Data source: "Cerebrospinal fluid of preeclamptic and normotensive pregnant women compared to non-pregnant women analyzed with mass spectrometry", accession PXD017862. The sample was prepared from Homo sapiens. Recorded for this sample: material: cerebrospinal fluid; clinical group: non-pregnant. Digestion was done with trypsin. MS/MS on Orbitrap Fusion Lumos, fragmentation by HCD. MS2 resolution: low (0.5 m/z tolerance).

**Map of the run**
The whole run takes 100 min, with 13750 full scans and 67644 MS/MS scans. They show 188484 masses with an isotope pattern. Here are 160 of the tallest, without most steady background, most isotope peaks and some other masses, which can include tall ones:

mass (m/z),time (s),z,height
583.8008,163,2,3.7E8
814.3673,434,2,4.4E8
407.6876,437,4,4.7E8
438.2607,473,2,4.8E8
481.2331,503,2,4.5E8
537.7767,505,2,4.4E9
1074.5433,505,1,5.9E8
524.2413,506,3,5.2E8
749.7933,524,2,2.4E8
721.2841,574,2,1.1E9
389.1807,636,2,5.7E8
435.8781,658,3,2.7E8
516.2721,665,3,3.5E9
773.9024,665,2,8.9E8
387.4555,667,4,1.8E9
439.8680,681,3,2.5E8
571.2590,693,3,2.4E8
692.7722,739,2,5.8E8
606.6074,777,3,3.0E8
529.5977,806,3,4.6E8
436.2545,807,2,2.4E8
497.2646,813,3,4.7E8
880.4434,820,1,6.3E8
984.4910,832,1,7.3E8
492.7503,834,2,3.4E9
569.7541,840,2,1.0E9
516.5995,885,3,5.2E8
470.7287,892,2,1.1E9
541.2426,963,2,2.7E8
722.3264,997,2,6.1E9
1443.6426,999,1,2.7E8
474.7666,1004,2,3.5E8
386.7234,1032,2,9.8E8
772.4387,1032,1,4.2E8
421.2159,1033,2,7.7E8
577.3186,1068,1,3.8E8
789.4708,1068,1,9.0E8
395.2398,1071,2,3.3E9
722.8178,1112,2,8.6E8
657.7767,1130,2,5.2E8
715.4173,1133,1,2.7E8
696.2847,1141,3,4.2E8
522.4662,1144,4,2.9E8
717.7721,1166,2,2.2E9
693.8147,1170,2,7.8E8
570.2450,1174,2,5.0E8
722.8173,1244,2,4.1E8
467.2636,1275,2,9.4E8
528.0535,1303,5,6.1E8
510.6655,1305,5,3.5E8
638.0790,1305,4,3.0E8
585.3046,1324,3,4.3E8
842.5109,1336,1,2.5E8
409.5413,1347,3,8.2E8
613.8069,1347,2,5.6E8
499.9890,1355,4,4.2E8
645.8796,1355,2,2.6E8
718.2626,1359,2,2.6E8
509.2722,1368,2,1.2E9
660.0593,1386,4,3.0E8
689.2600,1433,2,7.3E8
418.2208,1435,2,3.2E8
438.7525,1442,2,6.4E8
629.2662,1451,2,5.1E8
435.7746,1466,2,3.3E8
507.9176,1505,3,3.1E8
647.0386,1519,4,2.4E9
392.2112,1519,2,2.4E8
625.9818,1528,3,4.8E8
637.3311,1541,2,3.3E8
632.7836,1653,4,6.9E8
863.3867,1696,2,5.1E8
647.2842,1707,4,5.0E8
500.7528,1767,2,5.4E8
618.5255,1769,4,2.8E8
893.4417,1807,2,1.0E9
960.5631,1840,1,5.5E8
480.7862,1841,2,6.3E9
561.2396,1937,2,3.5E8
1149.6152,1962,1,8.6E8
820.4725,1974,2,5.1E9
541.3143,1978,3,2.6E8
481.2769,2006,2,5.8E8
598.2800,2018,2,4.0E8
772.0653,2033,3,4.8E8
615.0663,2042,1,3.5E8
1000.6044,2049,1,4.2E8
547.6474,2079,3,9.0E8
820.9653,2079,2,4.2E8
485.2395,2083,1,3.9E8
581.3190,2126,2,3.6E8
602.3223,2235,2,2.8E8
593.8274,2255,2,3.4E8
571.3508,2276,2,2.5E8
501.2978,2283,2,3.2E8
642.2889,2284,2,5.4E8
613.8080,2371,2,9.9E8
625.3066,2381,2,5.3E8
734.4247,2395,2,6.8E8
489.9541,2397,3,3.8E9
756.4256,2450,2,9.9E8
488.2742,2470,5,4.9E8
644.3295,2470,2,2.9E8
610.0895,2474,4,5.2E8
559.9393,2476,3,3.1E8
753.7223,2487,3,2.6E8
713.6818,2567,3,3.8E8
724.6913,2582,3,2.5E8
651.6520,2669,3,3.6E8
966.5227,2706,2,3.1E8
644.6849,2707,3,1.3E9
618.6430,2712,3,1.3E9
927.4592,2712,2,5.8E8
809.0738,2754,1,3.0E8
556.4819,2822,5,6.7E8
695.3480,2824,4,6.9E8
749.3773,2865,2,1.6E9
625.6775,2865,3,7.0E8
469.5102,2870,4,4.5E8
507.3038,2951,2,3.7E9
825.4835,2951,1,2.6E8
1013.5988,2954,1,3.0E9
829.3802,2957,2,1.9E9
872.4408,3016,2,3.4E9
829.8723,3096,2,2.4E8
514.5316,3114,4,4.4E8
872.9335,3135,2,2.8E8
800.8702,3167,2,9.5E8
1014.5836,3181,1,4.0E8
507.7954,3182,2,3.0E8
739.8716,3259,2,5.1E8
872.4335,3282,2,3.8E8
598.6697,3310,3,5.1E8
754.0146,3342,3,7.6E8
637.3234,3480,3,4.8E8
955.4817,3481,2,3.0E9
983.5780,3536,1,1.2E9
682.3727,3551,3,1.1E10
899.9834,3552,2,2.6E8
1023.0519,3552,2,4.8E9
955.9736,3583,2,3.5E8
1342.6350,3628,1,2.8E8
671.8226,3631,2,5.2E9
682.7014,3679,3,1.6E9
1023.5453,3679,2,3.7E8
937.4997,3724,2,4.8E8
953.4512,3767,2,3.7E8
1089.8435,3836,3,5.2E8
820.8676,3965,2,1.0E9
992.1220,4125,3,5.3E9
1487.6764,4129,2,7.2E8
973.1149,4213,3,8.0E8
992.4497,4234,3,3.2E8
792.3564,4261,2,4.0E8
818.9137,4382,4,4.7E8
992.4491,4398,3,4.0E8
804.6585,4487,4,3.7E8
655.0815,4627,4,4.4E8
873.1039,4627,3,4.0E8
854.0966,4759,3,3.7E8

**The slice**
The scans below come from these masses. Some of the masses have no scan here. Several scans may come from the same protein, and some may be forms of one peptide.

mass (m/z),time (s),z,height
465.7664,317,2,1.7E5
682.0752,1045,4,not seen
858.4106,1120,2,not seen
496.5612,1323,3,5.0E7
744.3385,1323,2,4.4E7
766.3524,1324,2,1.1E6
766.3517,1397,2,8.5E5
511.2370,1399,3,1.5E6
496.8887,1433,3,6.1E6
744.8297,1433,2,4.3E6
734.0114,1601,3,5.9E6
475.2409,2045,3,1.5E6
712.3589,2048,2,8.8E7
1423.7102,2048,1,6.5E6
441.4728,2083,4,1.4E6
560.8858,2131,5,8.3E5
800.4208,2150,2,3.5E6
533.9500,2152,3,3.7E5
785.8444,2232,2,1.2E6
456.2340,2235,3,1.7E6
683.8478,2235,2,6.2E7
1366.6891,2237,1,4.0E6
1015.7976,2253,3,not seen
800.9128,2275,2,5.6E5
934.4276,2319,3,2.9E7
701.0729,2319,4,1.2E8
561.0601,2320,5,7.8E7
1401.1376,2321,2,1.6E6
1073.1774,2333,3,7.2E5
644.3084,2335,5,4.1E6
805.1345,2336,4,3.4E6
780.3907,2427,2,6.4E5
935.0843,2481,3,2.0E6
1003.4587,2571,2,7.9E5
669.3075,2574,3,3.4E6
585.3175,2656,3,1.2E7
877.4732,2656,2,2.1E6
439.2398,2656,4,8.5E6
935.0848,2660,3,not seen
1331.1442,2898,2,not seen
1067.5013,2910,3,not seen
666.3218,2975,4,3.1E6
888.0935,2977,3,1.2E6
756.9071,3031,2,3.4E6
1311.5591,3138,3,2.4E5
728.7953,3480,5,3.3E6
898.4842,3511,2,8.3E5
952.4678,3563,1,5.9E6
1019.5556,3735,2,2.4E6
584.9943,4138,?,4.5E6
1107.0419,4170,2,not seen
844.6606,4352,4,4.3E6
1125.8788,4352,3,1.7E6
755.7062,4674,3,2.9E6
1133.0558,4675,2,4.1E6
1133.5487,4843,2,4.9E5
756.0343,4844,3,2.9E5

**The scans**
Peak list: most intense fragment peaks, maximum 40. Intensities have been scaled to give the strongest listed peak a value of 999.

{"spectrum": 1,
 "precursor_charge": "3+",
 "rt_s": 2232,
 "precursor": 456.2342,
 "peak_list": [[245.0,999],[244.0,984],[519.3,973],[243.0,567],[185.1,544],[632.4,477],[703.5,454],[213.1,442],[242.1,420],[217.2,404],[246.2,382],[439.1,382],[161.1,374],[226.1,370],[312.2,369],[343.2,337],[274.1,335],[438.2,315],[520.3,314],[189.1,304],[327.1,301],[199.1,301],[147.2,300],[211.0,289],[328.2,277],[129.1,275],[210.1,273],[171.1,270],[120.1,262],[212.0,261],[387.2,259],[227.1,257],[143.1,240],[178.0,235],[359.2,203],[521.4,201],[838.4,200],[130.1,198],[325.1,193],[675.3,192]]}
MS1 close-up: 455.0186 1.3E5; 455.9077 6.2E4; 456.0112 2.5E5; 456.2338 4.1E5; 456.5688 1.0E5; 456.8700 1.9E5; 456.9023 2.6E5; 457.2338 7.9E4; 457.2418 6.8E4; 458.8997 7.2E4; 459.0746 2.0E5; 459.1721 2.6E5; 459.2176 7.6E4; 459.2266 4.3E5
First choice: STSESTAALGCLVK
Probability: 99%
Peak labels: y(1) at 147.2; y(2) at 246.2; y(3) at 359.2; y(5) at 519.3; y(6) at 632.4; y(7) at 703.5; y(9)^2 at 438.2; b(2) at 189.1; y(1)-H2O at 129.1; b(2)-H2O at 171.1; a(2) at 161.1; y(5) M+1 at 520.3

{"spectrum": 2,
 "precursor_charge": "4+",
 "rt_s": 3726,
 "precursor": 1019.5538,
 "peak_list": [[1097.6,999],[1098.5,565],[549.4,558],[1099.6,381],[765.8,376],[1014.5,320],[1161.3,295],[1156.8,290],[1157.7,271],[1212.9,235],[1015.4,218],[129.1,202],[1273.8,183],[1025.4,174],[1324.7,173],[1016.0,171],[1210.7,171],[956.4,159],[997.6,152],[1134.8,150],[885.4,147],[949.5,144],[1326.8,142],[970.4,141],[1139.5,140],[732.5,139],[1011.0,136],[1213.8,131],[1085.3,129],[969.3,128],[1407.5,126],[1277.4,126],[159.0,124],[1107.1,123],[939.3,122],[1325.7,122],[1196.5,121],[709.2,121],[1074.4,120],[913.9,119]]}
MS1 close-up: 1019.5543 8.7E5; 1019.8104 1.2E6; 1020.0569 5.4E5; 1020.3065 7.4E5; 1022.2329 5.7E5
First choice: VTGWGNLKETWTANVGKGQPSVLQVVNLPIVERPVC(cam)K via the M+1 peak
Probability: 70%
Peak labels: y(9) at 1097.6; y(9)^2 at 549.4; y(10) at 1210.7; y(11) at 1324.7; b(19)^2 at 1014.5; b(20)^3 at 709.2; b(21)^2 at 1107.1; b(23)^2 at 1212.9; b(32)^3 at 1139.5; y(1)-H2O at 129.1; imm W at 159.0; y(9) M+1 at 1098.5; y(11) M+1 at 1325.7

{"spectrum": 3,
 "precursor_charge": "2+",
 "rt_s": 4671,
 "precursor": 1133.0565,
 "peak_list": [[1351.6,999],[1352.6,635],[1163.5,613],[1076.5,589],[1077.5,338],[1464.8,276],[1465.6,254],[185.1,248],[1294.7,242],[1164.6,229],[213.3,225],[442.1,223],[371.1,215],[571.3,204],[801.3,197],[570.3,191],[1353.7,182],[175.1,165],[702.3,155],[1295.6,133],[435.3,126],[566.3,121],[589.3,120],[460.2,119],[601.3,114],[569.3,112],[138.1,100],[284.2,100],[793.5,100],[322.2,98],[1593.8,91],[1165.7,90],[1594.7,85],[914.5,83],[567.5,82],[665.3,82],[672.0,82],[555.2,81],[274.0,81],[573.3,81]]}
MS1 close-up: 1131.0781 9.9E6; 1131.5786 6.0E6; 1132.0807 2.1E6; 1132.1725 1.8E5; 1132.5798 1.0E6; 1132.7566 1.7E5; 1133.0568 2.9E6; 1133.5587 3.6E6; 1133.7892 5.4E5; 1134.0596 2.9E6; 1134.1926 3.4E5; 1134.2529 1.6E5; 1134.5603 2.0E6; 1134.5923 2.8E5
First choice: IVEGSDAEIGMSPWQVMLFR
Probability: 99%
Peak labels: y(1) at 175.1; y(2) at 322.2; y(3) at 435.3; y(4) at 566.3; y(5) at 665.3; y(6) at 793.5; y(9) at 1163.5; y(10) at 1294.7; y(11) at 1351.6; y(12) at 1464.8; y(13) at 1593.8; b(2) at 213.3; b(6) at 601.3; b(8) at 801.3; b(9) at 914.5; a(2) at 185.1; a(6) at 573.3; y(8) or y(19)^2 at 1076.5; y(9) M+1 at 1164.6; y(10) M+1 at 1295.6; y(11) M+1 at 1352.6; y(12) M+1 at 1465.6; y(13) M+1 at 1594.7

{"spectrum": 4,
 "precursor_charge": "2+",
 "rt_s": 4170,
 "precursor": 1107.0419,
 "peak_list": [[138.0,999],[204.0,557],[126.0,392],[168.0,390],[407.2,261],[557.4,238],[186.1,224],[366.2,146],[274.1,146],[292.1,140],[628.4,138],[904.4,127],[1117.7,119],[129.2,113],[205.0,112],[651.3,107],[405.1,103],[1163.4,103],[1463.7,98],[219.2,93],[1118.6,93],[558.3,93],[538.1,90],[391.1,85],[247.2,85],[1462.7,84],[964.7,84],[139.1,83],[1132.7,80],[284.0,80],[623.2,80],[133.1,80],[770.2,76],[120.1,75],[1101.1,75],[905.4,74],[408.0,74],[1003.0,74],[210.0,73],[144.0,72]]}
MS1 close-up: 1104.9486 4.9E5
First choice: FVC(cam)MLVTEDN(deam)VFEAPTIVK
Probability: 85%
Peak labels: y(5) at 557.4; y(6) at 628.4; y(8) at 904.4; y(10) at 1118.6; y(13) at 1463.7; b(2) at 247.2; b(3) at 407.2; b(4) at 538.1; b(5) at 651.3; y(1)-H2O at 129.2; a(2) at 219.2; a(5) at 623.2; b(3) M+1 at 408.0; y(5) M+1 at 558.3; y(8) M+1 at 905.4

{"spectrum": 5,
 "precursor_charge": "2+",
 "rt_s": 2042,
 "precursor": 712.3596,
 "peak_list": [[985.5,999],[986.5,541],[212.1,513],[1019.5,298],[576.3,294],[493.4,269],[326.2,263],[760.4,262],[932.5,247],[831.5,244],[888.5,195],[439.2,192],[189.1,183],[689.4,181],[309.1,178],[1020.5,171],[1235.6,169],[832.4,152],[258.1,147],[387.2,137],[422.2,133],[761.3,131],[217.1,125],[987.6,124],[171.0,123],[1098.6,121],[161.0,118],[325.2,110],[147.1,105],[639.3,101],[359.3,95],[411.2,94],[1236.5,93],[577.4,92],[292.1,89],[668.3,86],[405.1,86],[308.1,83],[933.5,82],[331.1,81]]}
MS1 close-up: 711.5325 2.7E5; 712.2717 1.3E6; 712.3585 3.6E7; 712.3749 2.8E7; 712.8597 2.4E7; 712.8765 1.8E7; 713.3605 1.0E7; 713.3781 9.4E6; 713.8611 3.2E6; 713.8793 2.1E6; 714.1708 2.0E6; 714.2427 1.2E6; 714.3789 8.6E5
Relative to scan 1, this peptide measures about 57.02 Da heavier. The peaks in common include that scan's b(2), y(1) and y(3). Shifted by that mass: scan 1's y(5) to 576.3, y(6) to 689.4, y(7) to 760.4.
First choice: STSESTAALGC(cam)LVK
Probability: 99%
Peak labels: y(1) at 147.1; y(3) at 359.3; y(5) at 576.3; y(6) at 689.4; y(7) at 760.4; y(8) at 831.5; y(9) at 932.5; y(10) at 1019.5; y(12) at 1235.6; b(2) at 189.1; b(4) at 405.1; b(2)-H2O at 171.0; b(3)-H2O at 258.1; b(4)-H2O at 387.2; a(2) at 161.0; y(5) M+1 at 577.4; y(7) M+1 at 761.3; y(8) M+1 at 832.4; y(9) M+1 at 933.5; y(10) M+1 at 1020.5; y(12) M+1 at 1236.5

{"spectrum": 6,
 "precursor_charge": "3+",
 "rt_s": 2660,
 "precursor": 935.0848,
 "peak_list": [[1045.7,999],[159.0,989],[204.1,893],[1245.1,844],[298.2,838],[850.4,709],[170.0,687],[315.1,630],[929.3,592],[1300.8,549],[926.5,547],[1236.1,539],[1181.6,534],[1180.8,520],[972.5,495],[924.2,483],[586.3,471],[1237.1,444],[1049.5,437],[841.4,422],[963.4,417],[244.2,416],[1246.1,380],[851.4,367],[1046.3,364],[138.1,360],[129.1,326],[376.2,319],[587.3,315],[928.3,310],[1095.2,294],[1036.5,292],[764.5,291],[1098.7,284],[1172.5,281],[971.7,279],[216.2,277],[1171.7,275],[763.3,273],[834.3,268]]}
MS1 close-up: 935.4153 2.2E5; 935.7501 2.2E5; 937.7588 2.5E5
First choice: WQQGN(deam)VFSC(cam)SVMHEALHN(deam)HYTQK
Probability: 30%
Next best: WQQ(deam)GNVFSC(cam)SVMHEALHN(deam)HYTQK (prob. 25%); WQQGNVFSC(cam)SVMHEALHN(deam)HYTQ(deam)K (prob. 5%)
The site of the modification is ambiguous.
Peak labels for the first candidate: y(2)^2 at 138.1; y(3) at 376.2; y(16)^2 at 971.7; y(17)^2 at 1045.7; y(18)^2 at 1095.2; y(20)^2 at 1180.8; y(21)^2 at 1245.1; b(2) at 315.1; y(1)-H2O at 129.1; y(17)-H2O^2 at 1036.5; y(7) or y(15)^2 at 928.3; parent-H2O^3 at 929.3; imm W at 159.0

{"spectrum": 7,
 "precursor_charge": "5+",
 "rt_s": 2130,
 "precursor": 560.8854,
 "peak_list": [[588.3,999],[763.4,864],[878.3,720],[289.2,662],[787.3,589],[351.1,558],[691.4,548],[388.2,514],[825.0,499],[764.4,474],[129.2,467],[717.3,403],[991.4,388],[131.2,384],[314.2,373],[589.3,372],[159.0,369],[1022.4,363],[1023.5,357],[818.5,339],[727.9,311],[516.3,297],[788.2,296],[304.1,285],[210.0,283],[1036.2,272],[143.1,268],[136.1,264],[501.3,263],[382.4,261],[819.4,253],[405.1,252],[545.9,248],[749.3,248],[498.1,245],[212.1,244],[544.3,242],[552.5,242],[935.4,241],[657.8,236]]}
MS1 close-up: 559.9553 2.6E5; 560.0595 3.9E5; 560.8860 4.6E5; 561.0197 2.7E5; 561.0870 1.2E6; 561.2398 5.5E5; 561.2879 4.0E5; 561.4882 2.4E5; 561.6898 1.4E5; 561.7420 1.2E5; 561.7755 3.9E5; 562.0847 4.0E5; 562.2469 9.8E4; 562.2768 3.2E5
First choice: no confident match

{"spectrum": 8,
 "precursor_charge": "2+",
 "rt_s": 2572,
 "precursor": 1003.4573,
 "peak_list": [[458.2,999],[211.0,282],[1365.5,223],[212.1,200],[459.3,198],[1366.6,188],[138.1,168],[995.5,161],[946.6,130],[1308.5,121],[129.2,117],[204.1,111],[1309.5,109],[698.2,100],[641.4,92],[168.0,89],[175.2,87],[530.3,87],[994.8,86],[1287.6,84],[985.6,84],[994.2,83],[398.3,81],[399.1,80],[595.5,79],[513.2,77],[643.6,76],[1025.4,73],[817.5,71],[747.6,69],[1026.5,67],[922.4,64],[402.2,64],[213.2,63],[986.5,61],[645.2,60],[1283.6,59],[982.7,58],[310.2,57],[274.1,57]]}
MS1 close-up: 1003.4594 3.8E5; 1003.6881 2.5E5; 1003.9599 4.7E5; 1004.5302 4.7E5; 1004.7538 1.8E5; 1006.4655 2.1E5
First choice: NPDADKGPWCFTTDPSVR
Probability: 99%
Peak labels: y(1) at 175.2; y(2) at 274.1; y(4) at 458.2; y(8) at 922.4; y(9) at 1025.4; y(11) at 1308.5; y(12) at 1365.5; y(13)^2 at 747.6; y(17)^2 at 946.6; b(2) at 212.1; b(4) at 398.3; b(6) at 641.4; b(7) at 698.2; b(3)-NH3 at 310.2; parent-H2O^2 at 994.2; y(4) M+1 at 459.3; y(11) M+1 at 1309.5; y(12) M+1 at 1366.6

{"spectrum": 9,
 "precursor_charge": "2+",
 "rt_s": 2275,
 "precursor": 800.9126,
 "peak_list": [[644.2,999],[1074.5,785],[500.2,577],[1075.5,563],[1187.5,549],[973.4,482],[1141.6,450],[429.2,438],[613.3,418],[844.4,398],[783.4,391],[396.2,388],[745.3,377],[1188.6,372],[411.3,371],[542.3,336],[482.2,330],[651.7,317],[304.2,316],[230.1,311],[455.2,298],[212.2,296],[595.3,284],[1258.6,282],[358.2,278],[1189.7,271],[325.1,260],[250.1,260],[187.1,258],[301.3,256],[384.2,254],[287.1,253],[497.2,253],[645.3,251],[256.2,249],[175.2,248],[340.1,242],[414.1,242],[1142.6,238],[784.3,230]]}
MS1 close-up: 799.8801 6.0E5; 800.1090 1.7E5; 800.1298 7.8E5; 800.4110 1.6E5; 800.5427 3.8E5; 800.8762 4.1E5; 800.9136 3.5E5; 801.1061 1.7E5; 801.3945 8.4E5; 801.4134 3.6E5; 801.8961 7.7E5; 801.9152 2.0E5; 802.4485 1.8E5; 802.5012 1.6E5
First choice: GATLALTQ(deam)VTPQDER
Probability: 99%
Peak labels: y(1) at 175.2; y(2) at 304.2; y(5) at 644.2; y(6) at 745.3; y(7) at 844.4; y(8) at 973.4; y(9) at 1074.5; y(10) at 1187.5; y(11) at 1258.6; b(3) at 230.1; b(5) at 414.1; y(2)-NH3 at 287.1; b(3)-H2O at 212.2; b(4)-H2O at 325.1; b(5)-H2O at 396.2; y(5) M+1 at 645.3; y(9) M+1 at 1075.5; y(10) M+1 at 1188.6

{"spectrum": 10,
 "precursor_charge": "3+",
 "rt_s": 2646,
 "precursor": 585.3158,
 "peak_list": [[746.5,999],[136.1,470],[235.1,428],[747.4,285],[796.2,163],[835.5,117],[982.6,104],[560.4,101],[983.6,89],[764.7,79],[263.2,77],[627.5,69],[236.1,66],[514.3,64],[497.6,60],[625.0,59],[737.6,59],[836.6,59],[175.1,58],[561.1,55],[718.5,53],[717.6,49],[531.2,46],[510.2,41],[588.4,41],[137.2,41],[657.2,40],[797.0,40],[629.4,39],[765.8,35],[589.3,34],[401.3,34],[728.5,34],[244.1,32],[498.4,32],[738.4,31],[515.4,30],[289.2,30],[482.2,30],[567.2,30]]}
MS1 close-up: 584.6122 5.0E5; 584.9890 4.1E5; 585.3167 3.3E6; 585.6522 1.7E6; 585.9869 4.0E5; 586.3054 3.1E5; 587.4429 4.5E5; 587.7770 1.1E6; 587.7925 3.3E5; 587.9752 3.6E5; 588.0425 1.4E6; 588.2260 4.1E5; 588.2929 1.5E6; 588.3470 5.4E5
First choice: YVGGQ(deam)EHFAHLLILR
Probability: 90%
Peak labels: y(1) at 175.1; y(3) at 401.3; y(4) at 514.3; y(5) at 627.5; y(6) at 764.7; y(7) at 835.5; y(8) at 982.6; y(9)^2 at 560.4; y(10)^2 at 625.0; y(14)^2 at 796.2; b(2) at 263.2; a(2) at 235.1; y(13)^2 or y(6)-H2O at 746.5; imm Y at 136.1; y(6) M+1 at 765.8; y(7) M+1 at 836.6

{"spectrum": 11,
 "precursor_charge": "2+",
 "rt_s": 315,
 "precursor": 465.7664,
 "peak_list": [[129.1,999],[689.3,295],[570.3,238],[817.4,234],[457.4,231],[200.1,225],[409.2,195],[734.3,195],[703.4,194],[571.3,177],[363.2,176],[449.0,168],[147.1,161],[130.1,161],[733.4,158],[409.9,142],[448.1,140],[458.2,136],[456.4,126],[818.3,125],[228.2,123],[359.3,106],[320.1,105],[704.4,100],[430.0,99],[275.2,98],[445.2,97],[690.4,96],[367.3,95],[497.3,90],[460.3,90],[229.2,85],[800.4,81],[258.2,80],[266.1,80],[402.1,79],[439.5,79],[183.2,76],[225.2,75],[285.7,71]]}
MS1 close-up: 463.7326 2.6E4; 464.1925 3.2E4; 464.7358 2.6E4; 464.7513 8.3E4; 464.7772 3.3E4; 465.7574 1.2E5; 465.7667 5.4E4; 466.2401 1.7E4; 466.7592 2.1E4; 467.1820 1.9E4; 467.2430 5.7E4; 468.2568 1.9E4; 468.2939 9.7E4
First choice: LSVGEAVQK
Probability: 50%
Next best: DIKEGLQK (prob. 10%); QEVEGLKK (prob. 10%)
The fragments do not clearly separate these candidates.
Peak labels for the first candidate: y(1) at 147.1; y(2) at 275.2; y(4) at 445.2; y(8) at 817.4; y(8)^2 at 409.2; y(1)-H2O at 129.1; y(2)-NH3 at 258.2; y(8)-NH3 at 800.4; b(2)-H2O at 183.2; y(8) M+1 at 818.3

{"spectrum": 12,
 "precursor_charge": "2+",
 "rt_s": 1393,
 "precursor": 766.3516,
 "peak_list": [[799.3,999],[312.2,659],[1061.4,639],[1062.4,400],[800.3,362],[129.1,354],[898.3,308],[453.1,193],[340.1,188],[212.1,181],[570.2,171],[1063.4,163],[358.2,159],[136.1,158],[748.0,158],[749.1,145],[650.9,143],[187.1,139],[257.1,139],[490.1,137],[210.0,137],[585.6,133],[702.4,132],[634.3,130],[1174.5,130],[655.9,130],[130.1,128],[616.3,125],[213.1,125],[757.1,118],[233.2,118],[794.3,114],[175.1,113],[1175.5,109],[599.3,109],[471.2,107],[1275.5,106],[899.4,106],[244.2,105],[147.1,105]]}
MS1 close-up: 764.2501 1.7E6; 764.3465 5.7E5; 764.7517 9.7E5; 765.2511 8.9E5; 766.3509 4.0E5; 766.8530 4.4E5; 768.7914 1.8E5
First choice: GAQTLYVPN(deam)C(cam)DHR
Probability: 90%
Peak labels: y(1) at 175.1; y(2) at 312.2; y(6) at 799.3; y(7) at 898.3; y(8) at 1061.4; y(9) at 1174.5; y(10) at 1275.5; b(2) at 129.1; b(3) at 257.1; b(4) at 358.2; b(5) at 471.2; b(6) at 634.3; y(4)-NH3 at 570.2; b(4)-H2O at 340.1; b(5)-H2O at 453.1; b(6)-H2O at 616.3; y(11)^2 or y(5) at 702.4; imm Y at 136.1; y(6) M+1 at 800.3; y(7) M+1 at 899.4; y(8) M+1 at 1062.4; y(9) M+1 at 1175.5

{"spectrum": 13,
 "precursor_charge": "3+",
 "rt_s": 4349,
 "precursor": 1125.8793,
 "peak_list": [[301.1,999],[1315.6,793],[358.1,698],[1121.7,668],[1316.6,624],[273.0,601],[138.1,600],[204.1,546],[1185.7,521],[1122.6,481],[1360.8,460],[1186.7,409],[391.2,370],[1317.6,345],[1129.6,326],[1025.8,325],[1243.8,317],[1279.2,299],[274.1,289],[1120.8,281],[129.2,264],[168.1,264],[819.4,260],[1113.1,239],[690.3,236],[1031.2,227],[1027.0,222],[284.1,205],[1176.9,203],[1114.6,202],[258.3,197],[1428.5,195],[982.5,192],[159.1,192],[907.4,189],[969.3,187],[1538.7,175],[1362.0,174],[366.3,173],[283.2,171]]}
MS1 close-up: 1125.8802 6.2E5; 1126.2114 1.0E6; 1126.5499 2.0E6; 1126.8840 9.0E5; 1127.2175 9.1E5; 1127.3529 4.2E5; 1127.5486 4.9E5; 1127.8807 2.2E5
First choice: NWGLSVYADKPETTKEQLGEFYEALDCLR
Probability: 90%
Peak labels: y(3) at 391.2; y(6) at 690.3; y(7) at 819.4; y(8) at 982.5; y(9) at 1129.6; y(11) at 1315.6; y(12) at 1428.5; y(19)^2 at 1121.7; y(20)^2 at 1185.7; y(25)^3 at 969.3; y(27)^3 at 1025.8; b(2) at 301.1; b(3) at 358.1; b(18)^2 at 1031.2; b(2)-H2O at 283.2; b(2)-NH3 at 284.1; a(2) at 273.0; y(15)^2 or y(23)^3 at 907.4; y(13)-H2O or y(27)^2 at 1538.7; imm W at 159.1; y(11) M+1 at 1316.6

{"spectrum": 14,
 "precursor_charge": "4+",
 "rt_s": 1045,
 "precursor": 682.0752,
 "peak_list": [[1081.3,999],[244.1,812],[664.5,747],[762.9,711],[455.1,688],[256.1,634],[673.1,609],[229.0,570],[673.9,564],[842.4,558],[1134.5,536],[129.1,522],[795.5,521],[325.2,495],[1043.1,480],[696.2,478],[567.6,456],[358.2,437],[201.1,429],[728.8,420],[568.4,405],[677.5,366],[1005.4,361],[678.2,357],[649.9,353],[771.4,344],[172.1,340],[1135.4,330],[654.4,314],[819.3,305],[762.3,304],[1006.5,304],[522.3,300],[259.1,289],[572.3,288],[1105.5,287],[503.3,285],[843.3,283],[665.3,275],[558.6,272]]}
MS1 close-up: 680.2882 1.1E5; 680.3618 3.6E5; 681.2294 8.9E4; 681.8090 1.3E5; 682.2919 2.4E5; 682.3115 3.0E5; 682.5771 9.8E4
First choice: GNVAVTVSGHTCQHWSAQTPHTHNR
Probability: 35%
Peak labels: y(5) at 664.5; y(18)^2 at 1043.1; y(19)^3 at 728.8; y(21)^3 at 795.5; y(22)^3 at 819.3; b(2) at 172.1; b(11)-H2O^2 at 503.3; y(5) M+1 at 665.3

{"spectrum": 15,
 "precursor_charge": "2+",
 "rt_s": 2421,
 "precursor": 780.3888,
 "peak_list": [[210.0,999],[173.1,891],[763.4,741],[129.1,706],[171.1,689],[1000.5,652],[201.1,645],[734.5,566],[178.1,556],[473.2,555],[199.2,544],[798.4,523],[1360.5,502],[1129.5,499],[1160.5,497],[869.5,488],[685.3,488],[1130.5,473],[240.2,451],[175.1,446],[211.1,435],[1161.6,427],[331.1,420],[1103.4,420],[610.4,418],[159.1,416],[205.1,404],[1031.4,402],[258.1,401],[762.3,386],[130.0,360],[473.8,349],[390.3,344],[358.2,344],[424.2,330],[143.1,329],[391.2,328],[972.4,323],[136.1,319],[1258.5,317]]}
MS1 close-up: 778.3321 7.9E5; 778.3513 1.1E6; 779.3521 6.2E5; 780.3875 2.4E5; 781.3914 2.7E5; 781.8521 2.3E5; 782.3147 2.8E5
First choice: SLTEEMALREPAAAA
Probability: 99%
Peak labels: y(7) at 685.3; y(8) at 798.4; y(9) at 869.5; y(10) at 1000.5; y(11) at 1129.5; y(12) at 1258.5; b(2) at 201.1; b(7) at 762.3; b(9) at 1031.4; b(10) at 1160.5; a(2) at 173.1; b(10) M+1 at 1161.6

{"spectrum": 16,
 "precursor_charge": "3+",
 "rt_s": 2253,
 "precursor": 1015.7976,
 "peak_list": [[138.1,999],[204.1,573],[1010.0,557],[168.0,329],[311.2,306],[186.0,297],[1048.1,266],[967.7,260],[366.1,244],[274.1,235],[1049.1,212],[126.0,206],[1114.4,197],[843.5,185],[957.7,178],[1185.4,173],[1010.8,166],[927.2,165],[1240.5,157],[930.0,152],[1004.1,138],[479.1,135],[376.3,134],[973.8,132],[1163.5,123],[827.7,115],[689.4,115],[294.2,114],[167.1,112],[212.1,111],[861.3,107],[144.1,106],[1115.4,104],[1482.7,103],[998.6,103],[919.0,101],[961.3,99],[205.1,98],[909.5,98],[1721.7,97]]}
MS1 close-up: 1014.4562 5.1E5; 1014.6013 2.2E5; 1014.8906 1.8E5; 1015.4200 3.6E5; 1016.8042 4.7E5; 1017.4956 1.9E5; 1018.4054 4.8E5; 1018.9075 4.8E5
First choice: SRWQEGNVFSC(cam)SVMHEALHNHYTQK
Probability: 85%
Peak labels: y(2)^2 at 138.1; y(3) at 376.3; y(7) at 927.2; y(10) at 1240.5; y(11)^2 at 689.4; b(8)^2 at 479.1; b(20)^2 at 1185.4; y(7)-H2O at 909.5; a(10) at 1163.5; parent-H2O^3 at 1010.0

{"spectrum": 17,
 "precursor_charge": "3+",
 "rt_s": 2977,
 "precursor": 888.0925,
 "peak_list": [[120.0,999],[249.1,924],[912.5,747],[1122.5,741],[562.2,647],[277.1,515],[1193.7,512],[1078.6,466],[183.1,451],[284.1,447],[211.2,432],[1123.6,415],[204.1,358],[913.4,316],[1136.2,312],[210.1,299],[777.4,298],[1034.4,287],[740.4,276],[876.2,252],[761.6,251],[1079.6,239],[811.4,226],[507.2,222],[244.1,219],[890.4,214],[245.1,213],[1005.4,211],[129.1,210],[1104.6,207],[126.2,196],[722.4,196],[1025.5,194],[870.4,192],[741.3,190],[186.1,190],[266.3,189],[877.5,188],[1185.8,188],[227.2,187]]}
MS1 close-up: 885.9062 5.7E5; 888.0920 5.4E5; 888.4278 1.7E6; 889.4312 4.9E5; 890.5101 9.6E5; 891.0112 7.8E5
First choice: FQ(deam)DDPDGLHQLDGTPLTAEDIVHK
Probability: 90%
Peak labels: y(2) at 284.1; y(6) at 740.4; y(7) at 811.4; y(8) at 912.5; y(9) at 1025.5; y(10) at 1122.5; y(20)^2 at 1078.6; y(21)^2 at 1136.2; y(22)^2 at 1193.7; b(2) at 277.1; b(4) at 507.2; b(16)^2 at 876.2; y(1)-H2O at 129.1; y(6)-H2O at 722.4; y(10)-H2O at 1104.6; a(2) at 249.1; imm F at 120.0; y(8) M+1 at 913.4; y(10) M+1 at 1123.6

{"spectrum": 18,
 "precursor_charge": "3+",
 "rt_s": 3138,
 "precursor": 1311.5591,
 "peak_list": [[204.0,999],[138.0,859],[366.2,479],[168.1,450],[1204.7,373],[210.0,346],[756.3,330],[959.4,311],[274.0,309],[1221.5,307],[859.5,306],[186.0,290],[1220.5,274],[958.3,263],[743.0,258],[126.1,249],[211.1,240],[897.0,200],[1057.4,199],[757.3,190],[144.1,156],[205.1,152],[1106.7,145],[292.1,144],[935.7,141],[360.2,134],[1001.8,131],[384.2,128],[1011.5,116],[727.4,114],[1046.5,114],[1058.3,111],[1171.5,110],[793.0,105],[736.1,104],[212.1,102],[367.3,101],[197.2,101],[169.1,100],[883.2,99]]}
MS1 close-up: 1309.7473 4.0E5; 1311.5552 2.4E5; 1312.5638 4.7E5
First choice: SMQPGSDQN(deam)HFC(cam)QPTDVAVDPGTGAIYVSDGYC(cam)NSR via the M+1 peak
Probability: 45%
Next best: SMQPGSDQ(deam)NHFC(cam)QPTDVAVDPGTGAIYVSDGYC(cam)NSR via the M+1 peak (prob. 10%)
Peak labels for the first candidate: y(6) at 756.3; y(8) at 958.3; y(9) at 1057.4; y(10) at 1220.5; b(18)^2 or y(19)^2 at 1001.8; y(6) M+1 at 757.3; y(9) M+1 at 1058.3

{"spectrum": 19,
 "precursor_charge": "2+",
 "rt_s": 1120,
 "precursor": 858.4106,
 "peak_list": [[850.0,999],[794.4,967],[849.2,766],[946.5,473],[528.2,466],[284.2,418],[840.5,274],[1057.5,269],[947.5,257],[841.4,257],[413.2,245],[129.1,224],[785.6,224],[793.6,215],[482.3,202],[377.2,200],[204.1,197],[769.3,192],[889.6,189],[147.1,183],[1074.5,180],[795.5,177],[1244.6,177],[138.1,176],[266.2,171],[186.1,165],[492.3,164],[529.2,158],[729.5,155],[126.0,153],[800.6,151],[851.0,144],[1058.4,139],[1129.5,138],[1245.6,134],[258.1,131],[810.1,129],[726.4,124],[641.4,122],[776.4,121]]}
First choice: DNNKDC(cam)SGVSLHLTR
Probability: 90%
Peak labels: y(6) at 726.4; y(7)^2 at 413.2; y(10) at 1129.5; y(11) at 1244.6; y(2)-H2O at 258.1; parent-H2O^2 at 849.2; y(11) M+1 at 1245.6

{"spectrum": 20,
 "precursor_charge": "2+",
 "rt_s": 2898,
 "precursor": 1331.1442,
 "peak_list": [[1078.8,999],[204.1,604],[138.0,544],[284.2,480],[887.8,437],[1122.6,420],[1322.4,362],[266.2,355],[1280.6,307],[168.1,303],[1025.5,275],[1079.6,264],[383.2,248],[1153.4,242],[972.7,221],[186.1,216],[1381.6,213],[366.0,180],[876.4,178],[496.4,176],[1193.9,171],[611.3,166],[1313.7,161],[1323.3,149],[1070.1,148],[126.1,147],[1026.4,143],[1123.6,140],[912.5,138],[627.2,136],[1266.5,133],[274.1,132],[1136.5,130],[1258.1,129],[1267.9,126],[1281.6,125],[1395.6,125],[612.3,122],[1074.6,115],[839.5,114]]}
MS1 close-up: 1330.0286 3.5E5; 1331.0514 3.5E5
Against scan 17, this peptide measures about 0.98 Da lighter. The peaks in common include scan 17's y(2), y(8), y(9), y(10) and y(20)^2.
First choice: FQDDPDGLHQLDGTPLTAEDIVHK
Probability: 99%
Peak labels: y(2) at 284.2; y(3) at 383.2; y(4) at 496.4; y(5) at 611.3; y(8) at 912.5; y(9) at 1025.5; y(10) at 1122.6; y(12) at 1280.6; y(13) at 1395.6; y(16)^2 at 887.8; y(18)^2 at 972.7; y(20)^2 at 1078.8; b(10) at 1153.4; b(11) at 1266.5; b(12) at 1381.6; y(2)-H2O at 266.2; b(10)-NH3 or y(21)^2 at 1136.5; parent-H2O^2 at 1322.4; y(9) M+1 at 1026.4; y(10) M+1 at 1123.6; y(12) M+1 at 1281.6

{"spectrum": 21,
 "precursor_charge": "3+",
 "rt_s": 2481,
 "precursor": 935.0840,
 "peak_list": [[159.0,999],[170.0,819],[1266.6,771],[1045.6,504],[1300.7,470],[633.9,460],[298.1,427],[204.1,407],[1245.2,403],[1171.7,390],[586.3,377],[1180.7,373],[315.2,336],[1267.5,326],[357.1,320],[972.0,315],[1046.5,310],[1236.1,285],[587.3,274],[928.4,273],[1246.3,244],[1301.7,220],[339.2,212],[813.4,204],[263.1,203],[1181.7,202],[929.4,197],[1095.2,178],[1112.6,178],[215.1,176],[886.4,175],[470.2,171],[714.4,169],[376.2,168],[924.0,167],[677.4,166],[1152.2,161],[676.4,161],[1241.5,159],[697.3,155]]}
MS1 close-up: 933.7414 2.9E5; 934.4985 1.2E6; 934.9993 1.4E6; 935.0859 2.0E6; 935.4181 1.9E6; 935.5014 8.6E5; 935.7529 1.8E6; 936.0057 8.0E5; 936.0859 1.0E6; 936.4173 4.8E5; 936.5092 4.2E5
First choice: WQQ(deam)GNVFSC(cam)SVMHEALHN(deam)HYTQK
Probability: 55%
Next best: WQQGN(deam)VFSC(cam)SVMHEALHN(deam)HYTQK (prob. 25%); WQQ(deam)GNVFSC(cam)SVMHEALHNHYTQ(deam)K (prob. 10%)
The site of the modification is ambiguous.
Peak labels for the first candidate: y(3) at 376.2; y(5) at 676.4; y(7) at 928.4; y(9) at 1112.6; y(10) at 1241.5; y(16)^2 at 972.0; y(17)^2 at 1045.6; y(18)^2 at 1095.2; y(19)^2 at 1152.2; y(20)^2 at 1180.7; y(21)^2 at 1245.2; b(2) at 315.2; b(6) at 714.4; y(21)-H2O^2 at 1236.1; b(2)-NH3 at 298.1; b(6)-NH3 or y(17)^3 at 697.3; imm W at 159.0; y(7) M+1 at 929.4

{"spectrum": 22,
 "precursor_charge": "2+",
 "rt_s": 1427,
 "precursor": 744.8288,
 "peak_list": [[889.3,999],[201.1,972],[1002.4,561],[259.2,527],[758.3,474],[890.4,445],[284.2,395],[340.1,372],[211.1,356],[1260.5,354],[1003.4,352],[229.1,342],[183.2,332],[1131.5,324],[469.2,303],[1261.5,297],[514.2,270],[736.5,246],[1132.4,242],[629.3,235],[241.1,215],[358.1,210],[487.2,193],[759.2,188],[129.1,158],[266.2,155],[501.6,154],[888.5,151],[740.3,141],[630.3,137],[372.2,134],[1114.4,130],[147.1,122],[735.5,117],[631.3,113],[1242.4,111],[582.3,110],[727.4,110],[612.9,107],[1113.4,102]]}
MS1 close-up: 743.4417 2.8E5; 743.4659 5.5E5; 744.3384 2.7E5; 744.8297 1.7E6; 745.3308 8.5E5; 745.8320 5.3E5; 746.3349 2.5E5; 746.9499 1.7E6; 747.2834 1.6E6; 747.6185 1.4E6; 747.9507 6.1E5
First choice: EVEELMEDTQ(deam)HK
Probability: 98%
Peak labels: y(1) at 147.1; y(2) at 284.2; y(4) at 514.2; y(5) at 629.3; y(6) at 758.3; y(7) at 889.3; y(8) at 1002.4; y(8)^2 at 501.6; y(9) at 1131.5; y(10) at 1260.5; b(2) at 229.1; b(3) at 358.1; b(4) at 487.2; y(1)-H2O at 129.1; y(2)-H2O at 266.2; y(6)-H2O at 740.3; y(9)-H2O at 1113.4; y(9)-NH3 at 1114.4; y(10)-H2O at 1242.4; b(2)-H2O at 211.1; b(3)-H2O at 340.1; b(4)-H2O at 469.2; b(5)-H2O at 582.3; a(2) at 201.1; y(6) M+1 at 759.2; y(7) M+1 at 890.4; y(8) M+1 at 1003.4; y(9) M+1 at 1132.4; y(10) M+1 at 1261.5

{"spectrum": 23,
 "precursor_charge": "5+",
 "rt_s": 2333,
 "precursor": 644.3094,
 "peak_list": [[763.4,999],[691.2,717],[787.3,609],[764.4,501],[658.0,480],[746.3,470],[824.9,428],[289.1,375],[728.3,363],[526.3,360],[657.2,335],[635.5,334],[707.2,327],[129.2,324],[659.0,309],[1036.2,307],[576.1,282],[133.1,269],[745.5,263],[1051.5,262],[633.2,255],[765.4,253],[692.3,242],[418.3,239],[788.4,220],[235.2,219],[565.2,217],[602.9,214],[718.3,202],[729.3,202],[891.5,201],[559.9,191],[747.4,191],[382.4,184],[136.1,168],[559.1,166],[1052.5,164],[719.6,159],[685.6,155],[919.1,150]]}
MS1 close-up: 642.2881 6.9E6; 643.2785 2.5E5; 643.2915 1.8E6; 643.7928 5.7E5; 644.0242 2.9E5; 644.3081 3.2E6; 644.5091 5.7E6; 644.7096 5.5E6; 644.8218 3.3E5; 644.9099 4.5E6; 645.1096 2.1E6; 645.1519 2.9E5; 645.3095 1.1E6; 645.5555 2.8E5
First choice: C(cam)PC(cam)ASGLLC(cam)QPHSHSLVYVC(cam)KPTFVGSR
Probability: 99%
Peak labels: y(4) at 418.3; y(7) at 763.4; y(7)^2 at 382.4; y(8) at 891.5; y(9) at 1051.5; y(9)^2 at 526.3; y(16)^2 at 919.1; y(18)^2 at 1036.2; y(20)^3 at 787.3; y(21)^3 at 824.9; b(6) at 633.2; b(7) at 746.3; b(16)^3 at 602.9; y(7)-H2O at 745.5; b(7)-H2O at 728.3; a(1) at 133.1; a(7) at 718.3; y(5) or b(15)^3 at 565.2; y(10)^2 or b(5) at 576.1; y(18)^3 or b(12)^2 at 691.2; imm Y at 136.1; b(7)-H2O M+1 at 729.3; b(7) M+1 at 747.4; y(7) M+1 at 764.4; y(9) M+1 at 1052.5

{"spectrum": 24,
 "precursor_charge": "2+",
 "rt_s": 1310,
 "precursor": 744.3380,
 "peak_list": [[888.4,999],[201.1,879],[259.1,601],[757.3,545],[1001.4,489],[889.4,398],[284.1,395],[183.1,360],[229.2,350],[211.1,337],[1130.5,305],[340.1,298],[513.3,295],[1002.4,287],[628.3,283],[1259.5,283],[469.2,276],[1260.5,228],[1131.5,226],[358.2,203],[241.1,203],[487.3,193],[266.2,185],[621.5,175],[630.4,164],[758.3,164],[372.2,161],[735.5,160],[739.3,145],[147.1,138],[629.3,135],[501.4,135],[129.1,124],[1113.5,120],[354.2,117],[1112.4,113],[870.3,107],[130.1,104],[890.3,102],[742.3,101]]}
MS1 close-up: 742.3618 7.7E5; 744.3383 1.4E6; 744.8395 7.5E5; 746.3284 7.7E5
Against scan 22, this peptide measures about 0.98 Da lighter. Recurring here: that scan's b(2), b(3), b(4), y(1), y(2) and y(8)^2.
First choice: EVEELMEDTQHK
Probability: 99%
Peak labels: y(1) at 147.1; y(2) at 284.1; y(4) at 513.3; y(5) at 628.3; y(6) at 757.3; y(7) at 888.4; y(8) at 1001.4; y(8)^2 at 501.4; y(9) at 1130.5; y(10) at 1259.5; y(10)^2 at 630.4; b(2) at 229.2; b(3) at 358.2; b(4) at 487.3; y(1)-H2O at 129.1; y(2)-H2O at 266.2; y(6)-H2O at 739.3; y(7)-H2O at 870.3; y(9)-H2O at 1112.4; y(9)-NH3 at 1113.5; y(10)-H2O^2 at 621.5; b(2)-H2O at 211.1; b(3)-H2O at 340.1; b(4)-H2O at 469.2; a(2) at 201.1; parent-H2O^2 at 735.5; y(5) M+1 at 629.3; y(6) M+1 at 758.3; y(7) M+1 at 889.4; y(8) M+1 at 1002.4; y(9) M+1 at 1131.5; y(10) M+1 at 1260.5

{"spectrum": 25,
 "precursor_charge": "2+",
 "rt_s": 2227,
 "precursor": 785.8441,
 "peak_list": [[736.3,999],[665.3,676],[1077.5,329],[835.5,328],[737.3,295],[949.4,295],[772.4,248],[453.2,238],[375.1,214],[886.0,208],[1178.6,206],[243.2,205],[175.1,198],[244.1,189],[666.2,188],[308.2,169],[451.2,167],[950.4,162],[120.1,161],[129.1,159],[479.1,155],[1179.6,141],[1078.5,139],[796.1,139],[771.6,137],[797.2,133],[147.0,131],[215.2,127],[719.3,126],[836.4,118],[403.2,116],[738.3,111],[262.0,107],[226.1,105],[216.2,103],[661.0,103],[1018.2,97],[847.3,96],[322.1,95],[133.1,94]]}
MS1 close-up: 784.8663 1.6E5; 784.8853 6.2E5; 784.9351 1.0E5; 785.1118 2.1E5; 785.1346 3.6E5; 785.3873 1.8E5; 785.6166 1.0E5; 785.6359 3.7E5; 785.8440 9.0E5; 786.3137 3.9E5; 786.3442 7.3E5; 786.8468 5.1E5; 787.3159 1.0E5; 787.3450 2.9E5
First choice: MTC(cam)TQNVAPDMFR
Probability: 99%
Peak labels: y(1) at 175.1; y(2) at 322.1; y(3) at 453.2; y(5) at 665.3; y(6) at 736.3; y(7) at 835.5; y(8) at 949.4; y(9) at 1077.5; y(10) at 1178.6; b(2)-H2O at 215.2; b(3)-H2O at 375.1; b(6)-NH3 at 719.3; imm F at 120.1; y(5) M+1 at 666.2; y(6) M+1 at 737.3; y(7) M+1 at 836.4; y(8) M+1 at 950.4; y(9) M+1 at 1078.5; y(10) M+1 at 1179.6

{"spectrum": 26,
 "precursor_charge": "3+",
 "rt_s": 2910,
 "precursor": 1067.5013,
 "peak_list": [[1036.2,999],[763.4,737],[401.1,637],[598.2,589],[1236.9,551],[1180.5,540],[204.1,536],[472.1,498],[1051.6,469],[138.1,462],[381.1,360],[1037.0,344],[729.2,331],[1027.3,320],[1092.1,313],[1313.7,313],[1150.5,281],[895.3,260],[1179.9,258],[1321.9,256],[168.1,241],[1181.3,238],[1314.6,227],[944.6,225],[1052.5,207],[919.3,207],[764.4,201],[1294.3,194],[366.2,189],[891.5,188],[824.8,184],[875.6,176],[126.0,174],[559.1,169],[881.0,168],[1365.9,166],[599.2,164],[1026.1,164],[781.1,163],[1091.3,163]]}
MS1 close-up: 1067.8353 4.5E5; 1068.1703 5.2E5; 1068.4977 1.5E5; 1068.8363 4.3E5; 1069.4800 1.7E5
First choice: no reliable match

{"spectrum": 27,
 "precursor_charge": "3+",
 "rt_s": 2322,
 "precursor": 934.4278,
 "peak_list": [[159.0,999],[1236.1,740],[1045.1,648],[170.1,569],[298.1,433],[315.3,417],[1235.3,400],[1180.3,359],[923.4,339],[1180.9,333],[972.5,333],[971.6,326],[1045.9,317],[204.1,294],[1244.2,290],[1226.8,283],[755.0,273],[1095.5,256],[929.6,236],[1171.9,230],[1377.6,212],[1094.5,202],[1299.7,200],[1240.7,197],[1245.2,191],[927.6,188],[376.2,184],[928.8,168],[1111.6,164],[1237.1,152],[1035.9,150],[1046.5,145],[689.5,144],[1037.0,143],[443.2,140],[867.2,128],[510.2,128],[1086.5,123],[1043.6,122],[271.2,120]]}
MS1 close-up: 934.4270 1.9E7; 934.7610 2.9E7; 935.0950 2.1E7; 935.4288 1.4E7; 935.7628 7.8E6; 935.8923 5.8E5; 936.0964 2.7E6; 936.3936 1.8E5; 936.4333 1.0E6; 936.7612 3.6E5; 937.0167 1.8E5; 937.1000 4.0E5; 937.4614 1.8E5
First choice: WQQGNVFSC(cam)SVMHEALHNHYTQK
Probability: 99%
Peak labels: y(3) at 376.2; y(7) at 927.6; y(9) at 1111.6; y(10) at 1240.7; y(11) at 1377.6; y(11)^2 at 689.5; y(12)^2 at 755.0; y(16)^2 at 971.6; y(17)^2 at 1045.1; y(20)^2 at 1180.3; y(21)^2 at 1244.2; b(2) at 315.3; b(3) at 443.2; y(17)-H2O^2 at 1035.9; y(21)-H2O^2 at 1235.3; b(2)-NH3 at 298.1; y(18)^2 or y(9)-NH3 at 1094.5; imm W at 159.0

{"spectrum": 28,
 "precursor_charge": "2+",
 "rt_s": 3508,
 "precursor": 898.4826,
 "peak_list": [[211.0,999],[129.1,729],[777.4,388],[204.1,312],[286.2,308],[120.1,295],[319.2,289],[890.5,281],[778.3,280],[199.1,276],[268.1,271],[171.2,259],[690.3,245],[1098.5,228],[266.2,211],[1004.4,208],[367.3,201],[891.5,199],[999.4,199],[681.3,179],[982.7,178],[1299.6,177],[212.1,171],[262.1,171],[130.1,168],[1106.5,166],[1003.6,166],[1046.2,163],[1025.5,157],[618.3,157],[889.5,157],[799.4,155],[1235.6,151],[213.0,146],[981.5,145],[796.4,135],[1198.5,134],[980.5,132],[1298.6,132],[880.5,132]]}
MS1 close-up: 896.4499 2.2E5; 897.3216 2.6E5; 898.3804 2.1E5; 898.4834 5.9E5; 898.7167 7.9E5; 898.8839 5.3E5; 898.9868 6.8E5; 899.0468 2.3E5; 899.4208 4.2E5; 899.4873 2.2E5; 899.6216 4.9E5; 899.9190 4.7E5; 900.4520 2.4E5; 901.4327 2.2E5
First choice: VVSVLTVVHQ(deam)DWLN(deam)GK
Probability: 95%
Peak labels: y(2) at 204.1; y(3) at 319.2; y(5) at 618.3; y(8) at 999.4; y(9) at 1098.5; y(11) at 1298.6; y(14)^2 at 799.4; b(2) at 199.1; b(3) at 286.2; y(1)-H2O at 129.1; y(8)-H2O at 981.5; b(3)-H2O at 268.1; b(4)-H2O at 367.3; a(2) at 171.2; parent-H2O^2 at 889.5

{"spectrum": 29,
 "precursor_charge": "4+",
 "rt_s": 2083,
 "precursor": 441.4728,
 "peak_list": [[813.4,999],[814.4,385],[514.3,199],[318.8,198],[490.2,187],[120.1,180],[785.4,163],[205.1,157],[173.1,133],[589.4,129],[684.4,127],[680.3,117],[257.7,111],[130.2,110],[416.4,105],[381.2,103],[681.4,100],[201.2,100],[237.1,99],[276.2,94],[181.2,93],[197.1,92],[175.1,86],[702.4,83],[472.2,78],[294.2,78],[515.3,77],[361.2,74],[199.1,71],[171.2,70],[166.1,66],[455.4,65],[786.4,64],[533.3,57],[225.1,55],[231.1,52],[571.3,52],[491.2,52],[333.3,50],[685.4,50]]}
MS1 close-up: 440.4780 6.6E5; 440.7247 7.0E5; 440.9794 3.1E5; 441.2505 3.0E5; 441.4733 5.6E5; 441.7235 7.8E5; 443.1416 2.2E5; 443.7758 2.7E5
First choice: ELRPWCFTTDPNKR
Probability: 85%
Peak labels: y(1) at 175.1; y(4) at 514.3; y(4)^2 at 257.7; y(7)^2 at 416.4; y(8)^2 at 490.2; b(6) at 785.4; y(7)-H2O at 813.4; b(2)-H2O at 225.1; b(3)-H2O at 381.2; imm F at 120.1; y(4) M+1 at 515.3; b(6) M+1 at 786.4; y(7)-H2O M+1 at 814.4

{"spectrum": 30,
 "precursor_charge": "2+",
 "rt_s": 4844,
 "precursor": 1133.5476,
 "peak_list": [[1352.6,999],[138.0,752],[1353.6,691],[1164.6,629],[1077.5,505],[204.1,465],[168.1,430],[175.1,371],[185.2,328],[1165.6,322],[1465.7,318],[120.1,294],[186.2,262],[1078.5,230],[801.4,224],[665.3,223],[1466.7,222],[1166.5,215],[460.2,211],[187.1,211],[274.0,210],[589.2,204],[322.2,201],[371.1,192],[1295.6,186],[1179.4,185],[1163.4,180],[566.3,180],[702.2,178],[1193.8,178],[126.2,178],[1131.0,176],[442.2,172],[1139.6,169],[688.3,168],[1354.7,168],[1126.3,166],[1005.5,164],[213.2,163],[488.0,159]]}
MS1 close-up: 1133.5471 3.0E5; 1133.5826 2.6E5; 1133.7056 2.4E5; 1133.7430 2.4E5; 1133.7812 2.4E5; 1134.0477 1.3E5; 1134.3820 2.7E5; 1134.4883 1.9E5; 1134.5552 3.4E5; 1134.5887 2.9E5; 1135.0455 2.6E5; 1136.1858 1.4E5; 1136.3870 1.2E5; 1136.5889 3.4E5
Against scan 3, the neutral mass is about 0.98 Da heavier. The peaks in common include scan 3's b(2), b(8), y(1), y(2), y(4) and y(5).
First choice: IVEGSDAEIGMSPWQ(deam)VMLFR
Probability: 95%
Peak labels: y(1) at 175.1; y(2) at 322.2; y(4) at 566.3; y(5) at 665.3; y(8) at 1077.5; y(9) at 1164.6; y(10) at 1295.6; y(11) at 1352.6; y(12) at 1465.7; b(2) at 213.2; b(8) at 801.4; a(2) at 185.2; imm F at 120.1; y(8) M+1 at 1078.5; y(9) M+1 at 1165.6; y(11) M+1 at 1353.6; y(12) M+1 at 1466.7

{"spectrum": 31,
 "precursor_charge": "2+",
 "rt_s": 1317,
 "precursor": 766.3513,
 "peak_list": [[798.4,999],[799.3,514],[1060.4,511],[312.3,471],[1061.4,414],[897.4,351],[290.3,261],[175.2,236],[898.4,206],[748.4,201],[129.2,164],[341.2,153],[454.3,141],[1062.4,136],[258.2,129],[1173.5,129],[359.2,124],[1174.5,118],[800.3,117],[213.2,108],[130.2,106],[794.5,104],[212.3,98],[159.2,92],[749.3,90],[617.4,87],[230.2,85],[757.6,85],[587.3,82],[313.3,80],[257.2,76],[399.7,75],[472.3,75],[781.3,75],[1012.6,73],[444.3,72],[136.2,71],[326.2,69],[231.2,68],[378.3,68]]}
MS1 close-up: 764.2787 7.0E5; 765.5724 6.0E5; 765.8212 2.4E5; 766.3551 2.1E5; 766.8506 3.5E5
Same precursor as scan 12. A modification may sit on another residue here, which would move the fragments between the two sites. Recurring here: scan 12's b(2), y(1) and y(2).
First choice: GAQ(deam)TLYVPNC(cam)DHR
Probability: 95%
Peak labels: y(1) at 175.2; y(2) at 312.3; y(4) at 587.3; y(6) at 798.4; y(6)^2 at 399.7; y(7) at 897.4; y(8) at 1060.4; y(9) at 1173.5; b(2) at 129.2; b(3) at 258.2; b(4) at 359.2; b(5) at 472.3; y(6)-NH3 at 781.3; b(4)-H2O at 341.2; b(5)-H2O at 454.3; b(6)-H2O at 617.4; a(3) at 230.2; a(5) at 444.3; parent-H2O^2 at 757.6; imm Y at 136.2; y(6) M+1 at 799.3; y(7) M+1 at 898.4; y(8) M+1 at 1061.4; y(9) M+1 at 1174.5

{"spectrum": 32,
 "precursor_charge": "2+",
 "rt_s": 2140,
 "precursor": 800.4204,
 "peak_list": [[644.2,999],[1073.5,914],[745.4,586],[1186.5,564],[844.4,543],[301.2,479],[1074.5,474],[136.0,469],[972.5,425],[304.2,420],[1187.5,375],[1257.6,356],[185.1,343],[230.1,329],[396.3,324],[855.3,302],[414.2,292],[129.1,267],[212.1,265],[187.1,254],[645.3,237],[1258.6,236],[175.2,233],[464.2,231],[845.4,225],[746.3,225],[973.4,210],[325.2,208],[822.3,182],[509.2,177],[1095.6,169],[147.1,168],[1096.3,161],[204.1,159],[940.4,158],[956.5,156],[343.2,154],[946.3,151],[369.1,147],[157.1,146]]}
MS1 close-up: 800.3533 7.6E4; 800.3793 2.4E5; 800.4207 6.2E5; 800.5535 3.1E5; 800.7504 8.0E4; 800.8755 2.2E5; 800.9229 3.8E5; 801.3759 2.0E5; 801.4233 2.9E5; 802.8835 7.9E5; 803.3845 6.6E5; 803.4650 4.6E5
Relative to scan 9, this peptide measures about 0.98 Da lighter. Shared peaks include scan 9's b(3), b(5), y(1), y(2), y(5), y(6) and y(7).
First choice: GATLALTQVTPQDER
Probability: 99%
Peak labels: y(1) at 175.2; y(2) at 304.2; y(5) at 644.2; y(6) at 745.4; y(7) at 844.4; y(8) at 972.5; y(9) at 1073.5; y(10) at 1186.5; y(11) at 1257.6; b(2) at 129.1; b(3) at 230.1; b(4) at 343.2; b(5) at 414.2; b(9) at 855.3; b(10) at 956.5; y(1)-H2O at 157.1; b(3)-H2O at 212.1; b(4)-H2O at 325.2; b(6)-H2O at 509.2; y(5) M+1 at 645.3; y(6) M+1 at 746.3; y(7) M+1 at 845.4; y(8) M+1 at 973.4; y(9) M+1 at 1074.5; y(10) M+1 at 1187.5; y(11) M+1 at 1258.6

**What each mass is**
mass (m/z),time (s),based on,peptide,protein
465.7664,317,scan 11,LSVGEAVQK (uncertain),-
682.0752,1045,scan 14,GNVAVTVSGHTCQHWSAQTPHTHNR (only a guess),"PLG, if the peptide is right"
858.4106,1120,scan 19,DNNKDC(cam)SGVSLHLTR,PAM
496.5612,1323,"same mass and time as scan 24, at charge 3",EVEELMEDTQHK,DKK3
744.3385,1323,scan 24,EVEELMEDTQHK,DKK3
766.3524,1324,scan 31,GAQ(deam)TLYVPNC(cam)DHR,IGFBP6
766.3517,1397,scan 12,GAQTLYVPN(deam)C(cam)DHR,IGFBP6
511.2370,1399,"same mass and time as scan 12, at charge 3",GAQTLYVPN(deam)C(cam)DHR,IGFBP6
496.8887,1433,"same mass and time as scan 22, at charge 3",EVEELMEDTQ(deam)HK,DKK3
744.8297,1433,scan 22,EVEELMEDTQ(deam)HK,DKK3
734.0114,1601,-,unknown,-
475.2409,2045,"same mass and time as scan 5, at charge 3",STSESTAALGC(cam)LVK,IGHG2 (or a close relative)
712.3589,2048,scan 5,STSESTAALGC(cam)LVK,IGHG2 (or a close relative)
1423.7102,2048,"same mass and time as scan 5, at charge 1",STSESTAALGC(cam)LVK,IGHG2 (or a close relative)
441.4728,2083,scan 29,ELRPWCFTTDPNKR,PLG
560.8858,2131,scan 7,unknown,-
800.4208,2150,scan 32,GATLALTQVTPQDER,MCAM
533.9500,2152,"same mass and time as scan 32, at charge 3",GATLALTQVTPQDER,MCAM
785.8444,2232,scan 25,MTC(cam)TQNVAPDMFR,PAM
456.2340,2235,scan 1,STSESTAALGCLVK,IGHG2 (or a close relative)
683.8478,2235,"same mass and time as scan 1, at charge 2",STSESTAALGCLVK,IGHG2 (or a close relative)
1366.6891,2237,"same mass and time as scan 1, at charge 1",STSESTAALGCLVK,IGHG2 (or a close relative)
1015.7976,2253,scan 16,SRWQEGNVFSC(cam)SVMHEALHNHYTQK,IGHG4
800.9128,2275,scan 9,GATLALTQ(deam)VTPQDER,MCAM
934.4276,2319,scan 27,WQQGNVFSC(cam)SVMHEALHNHYTQK,Immunoglobulin gamma-1 heavy chain (P0DOX5) (or a close relative)
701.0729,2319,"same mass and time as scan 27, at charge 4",WQQGNVFSC(cam)SVMHEALHNHYTQK,Immunoglobulin gamma-1 heavy chain (P0DOX5) (or a close relative)
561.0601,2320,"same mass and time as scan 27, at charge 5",WQQGNVFSC(cam)SVMHEALHNHYTQK,Immunoglobulin gamma-1 heavy chain (P0DOX5) (or a close relative)
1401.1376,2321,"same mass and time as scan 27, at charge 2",WQQGNVFSC(cam)SVMHEALHNHYTQK,Immunoglobulin gamma-1 heavy chain (P0DOX5) (or a close relative)
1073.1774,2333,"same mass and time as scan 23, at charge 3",C(cam)PC(cam)ASGLLC(cam)QPHSHSLVYVC(cam)KPTFVGSR,DKK3
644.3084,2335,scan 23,C(cam)PC(cam)ASGLLC(cam)QPHSHSLVYVC(cam)KPTFVGSR,DKK3
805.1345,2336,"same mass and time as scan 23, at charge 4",C(cam)PC(cam)ASGLLC(cam)QPHSHSLVYVC(cam)KPTFVGSR,DKK3
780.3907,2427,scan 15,SLTEEMALREPAAAA,DKK3
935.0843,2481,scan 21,WQQ(deam)GNVFSC(cam)SVMHEALHN(deam)HYTQK (site uncertain),Immunoglobulin gamma-1 heavy chain (P0DOX5) (or a close relative)
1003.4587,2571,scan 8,NPDADKGPWCFTTDPSVR,PLG
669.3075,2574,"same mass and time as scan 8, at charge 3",NPDADKGPWCFTTDPSVR,PLG
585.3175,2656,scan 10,YVGGQ(deam)EHFAHLLILR,ORM1
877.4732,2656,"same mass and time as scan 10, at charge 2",YVGGQ(deam)EHFAHLLILR,ORM1
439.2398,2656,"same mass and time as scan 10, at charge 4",YVGGQ(deam)EHFAHLLILR,ORM1
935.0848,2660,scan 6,WQQGN(deam)VFSC(cam)SVMHEALHN(deam)HYTQK (only a guess),"Immunoglobulin gamma-1 heavy chain (P0DOX5) (or a close relative), if the peptide is right"
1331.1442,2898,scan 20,FQDDPDGLHQLDGTPLTAEDIVHK,SCG3
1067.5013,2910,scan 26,unknown,-
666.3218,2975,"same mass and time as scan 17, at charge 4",FQ(deam)DDPDGLHQLDGTPLTAEDIVHK,SCG3
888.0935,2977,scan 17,FQ(deam)DDPDGLHQLDGTPLTAEDIVHK,SCG3
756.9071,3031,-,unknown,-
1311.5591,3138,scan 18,SMQPGSDQN(deam)HFC(cam)QPTDVAVDPGTGAIYVSDGYC(cam)NSR via the M+1 peak (only a guess),"PAM, if the peptide is right"
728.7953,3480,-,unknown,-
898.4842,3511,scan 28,VVSVLTVVHQ(deam)DWLN(deam)GK,IGHG2
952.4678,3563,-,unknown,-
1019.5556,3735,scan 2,VTGWGNLKETWTANVGKGQPSVLQVVNLPIVERPVC(cam)K via the M+1 peak (uncertain),"F2, if the peptide is right"
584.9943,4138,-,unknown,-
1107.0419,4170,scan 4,FVC(cam)MLVTEDN(deam)VFEAPTIVK,ALCAM
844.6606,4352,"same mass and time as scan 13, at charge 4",NWGLSVYADKPETTKEQLGEFYEALDCLR,ORM1
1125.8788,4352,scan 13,NWGLSVYADKPETTKEQLGEFYEALDCLR,ORM1
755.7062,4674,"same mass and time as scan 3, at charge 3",IVEGSDAEIGMSPWQVMLFR,F2
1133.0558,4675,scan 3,IVEGSDAEIGMSPWQVMLFR,F2
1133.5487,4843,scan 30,IVEGSDAEIGMSPWQ(deam)VMLFR,F2
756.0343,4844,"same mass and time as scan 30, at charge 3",IVEGSDAEIGMSPWQ(deam)VMLFR,F2

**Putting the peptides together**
- Scans 1, 5 and 28: 2 peptides of Immunoglobulin heavy constant gamma 2 (IGHG2, P01859). These scans cover residues 17-30 and 181-196 of its 395 residues. 1 of the peptides could also come from a close relative.
- Scans 8 and 29: 2 peptides of Plasminogen (PLG, P00747). These scans cover residues 240-253 and 428-445 of its 810 residues. Scan 14 may belong here too.
- Scans 10 and 13: 2 peptides of Alpha-1-acid glycoprotein 1 (ORM1, P02763). These scans cover residues 109-123 and 139-167 of its 201 residues.
- Scans 15, 22, 23 and 24: 3 peptides of Dickkopf-related protein 3 (DKK3, Q9UBP4). These scans cover residues 53-64, 265-292 and 327-341 of its 350 residues.
- Scans 19 and 25: 2 peptides of Peptidyl-glycine alpha-amidating monooxygenase (PAM, P19021). These scans cover residues 176-190 and 327-339 of its 973 residues. Scan 18 may belong here too.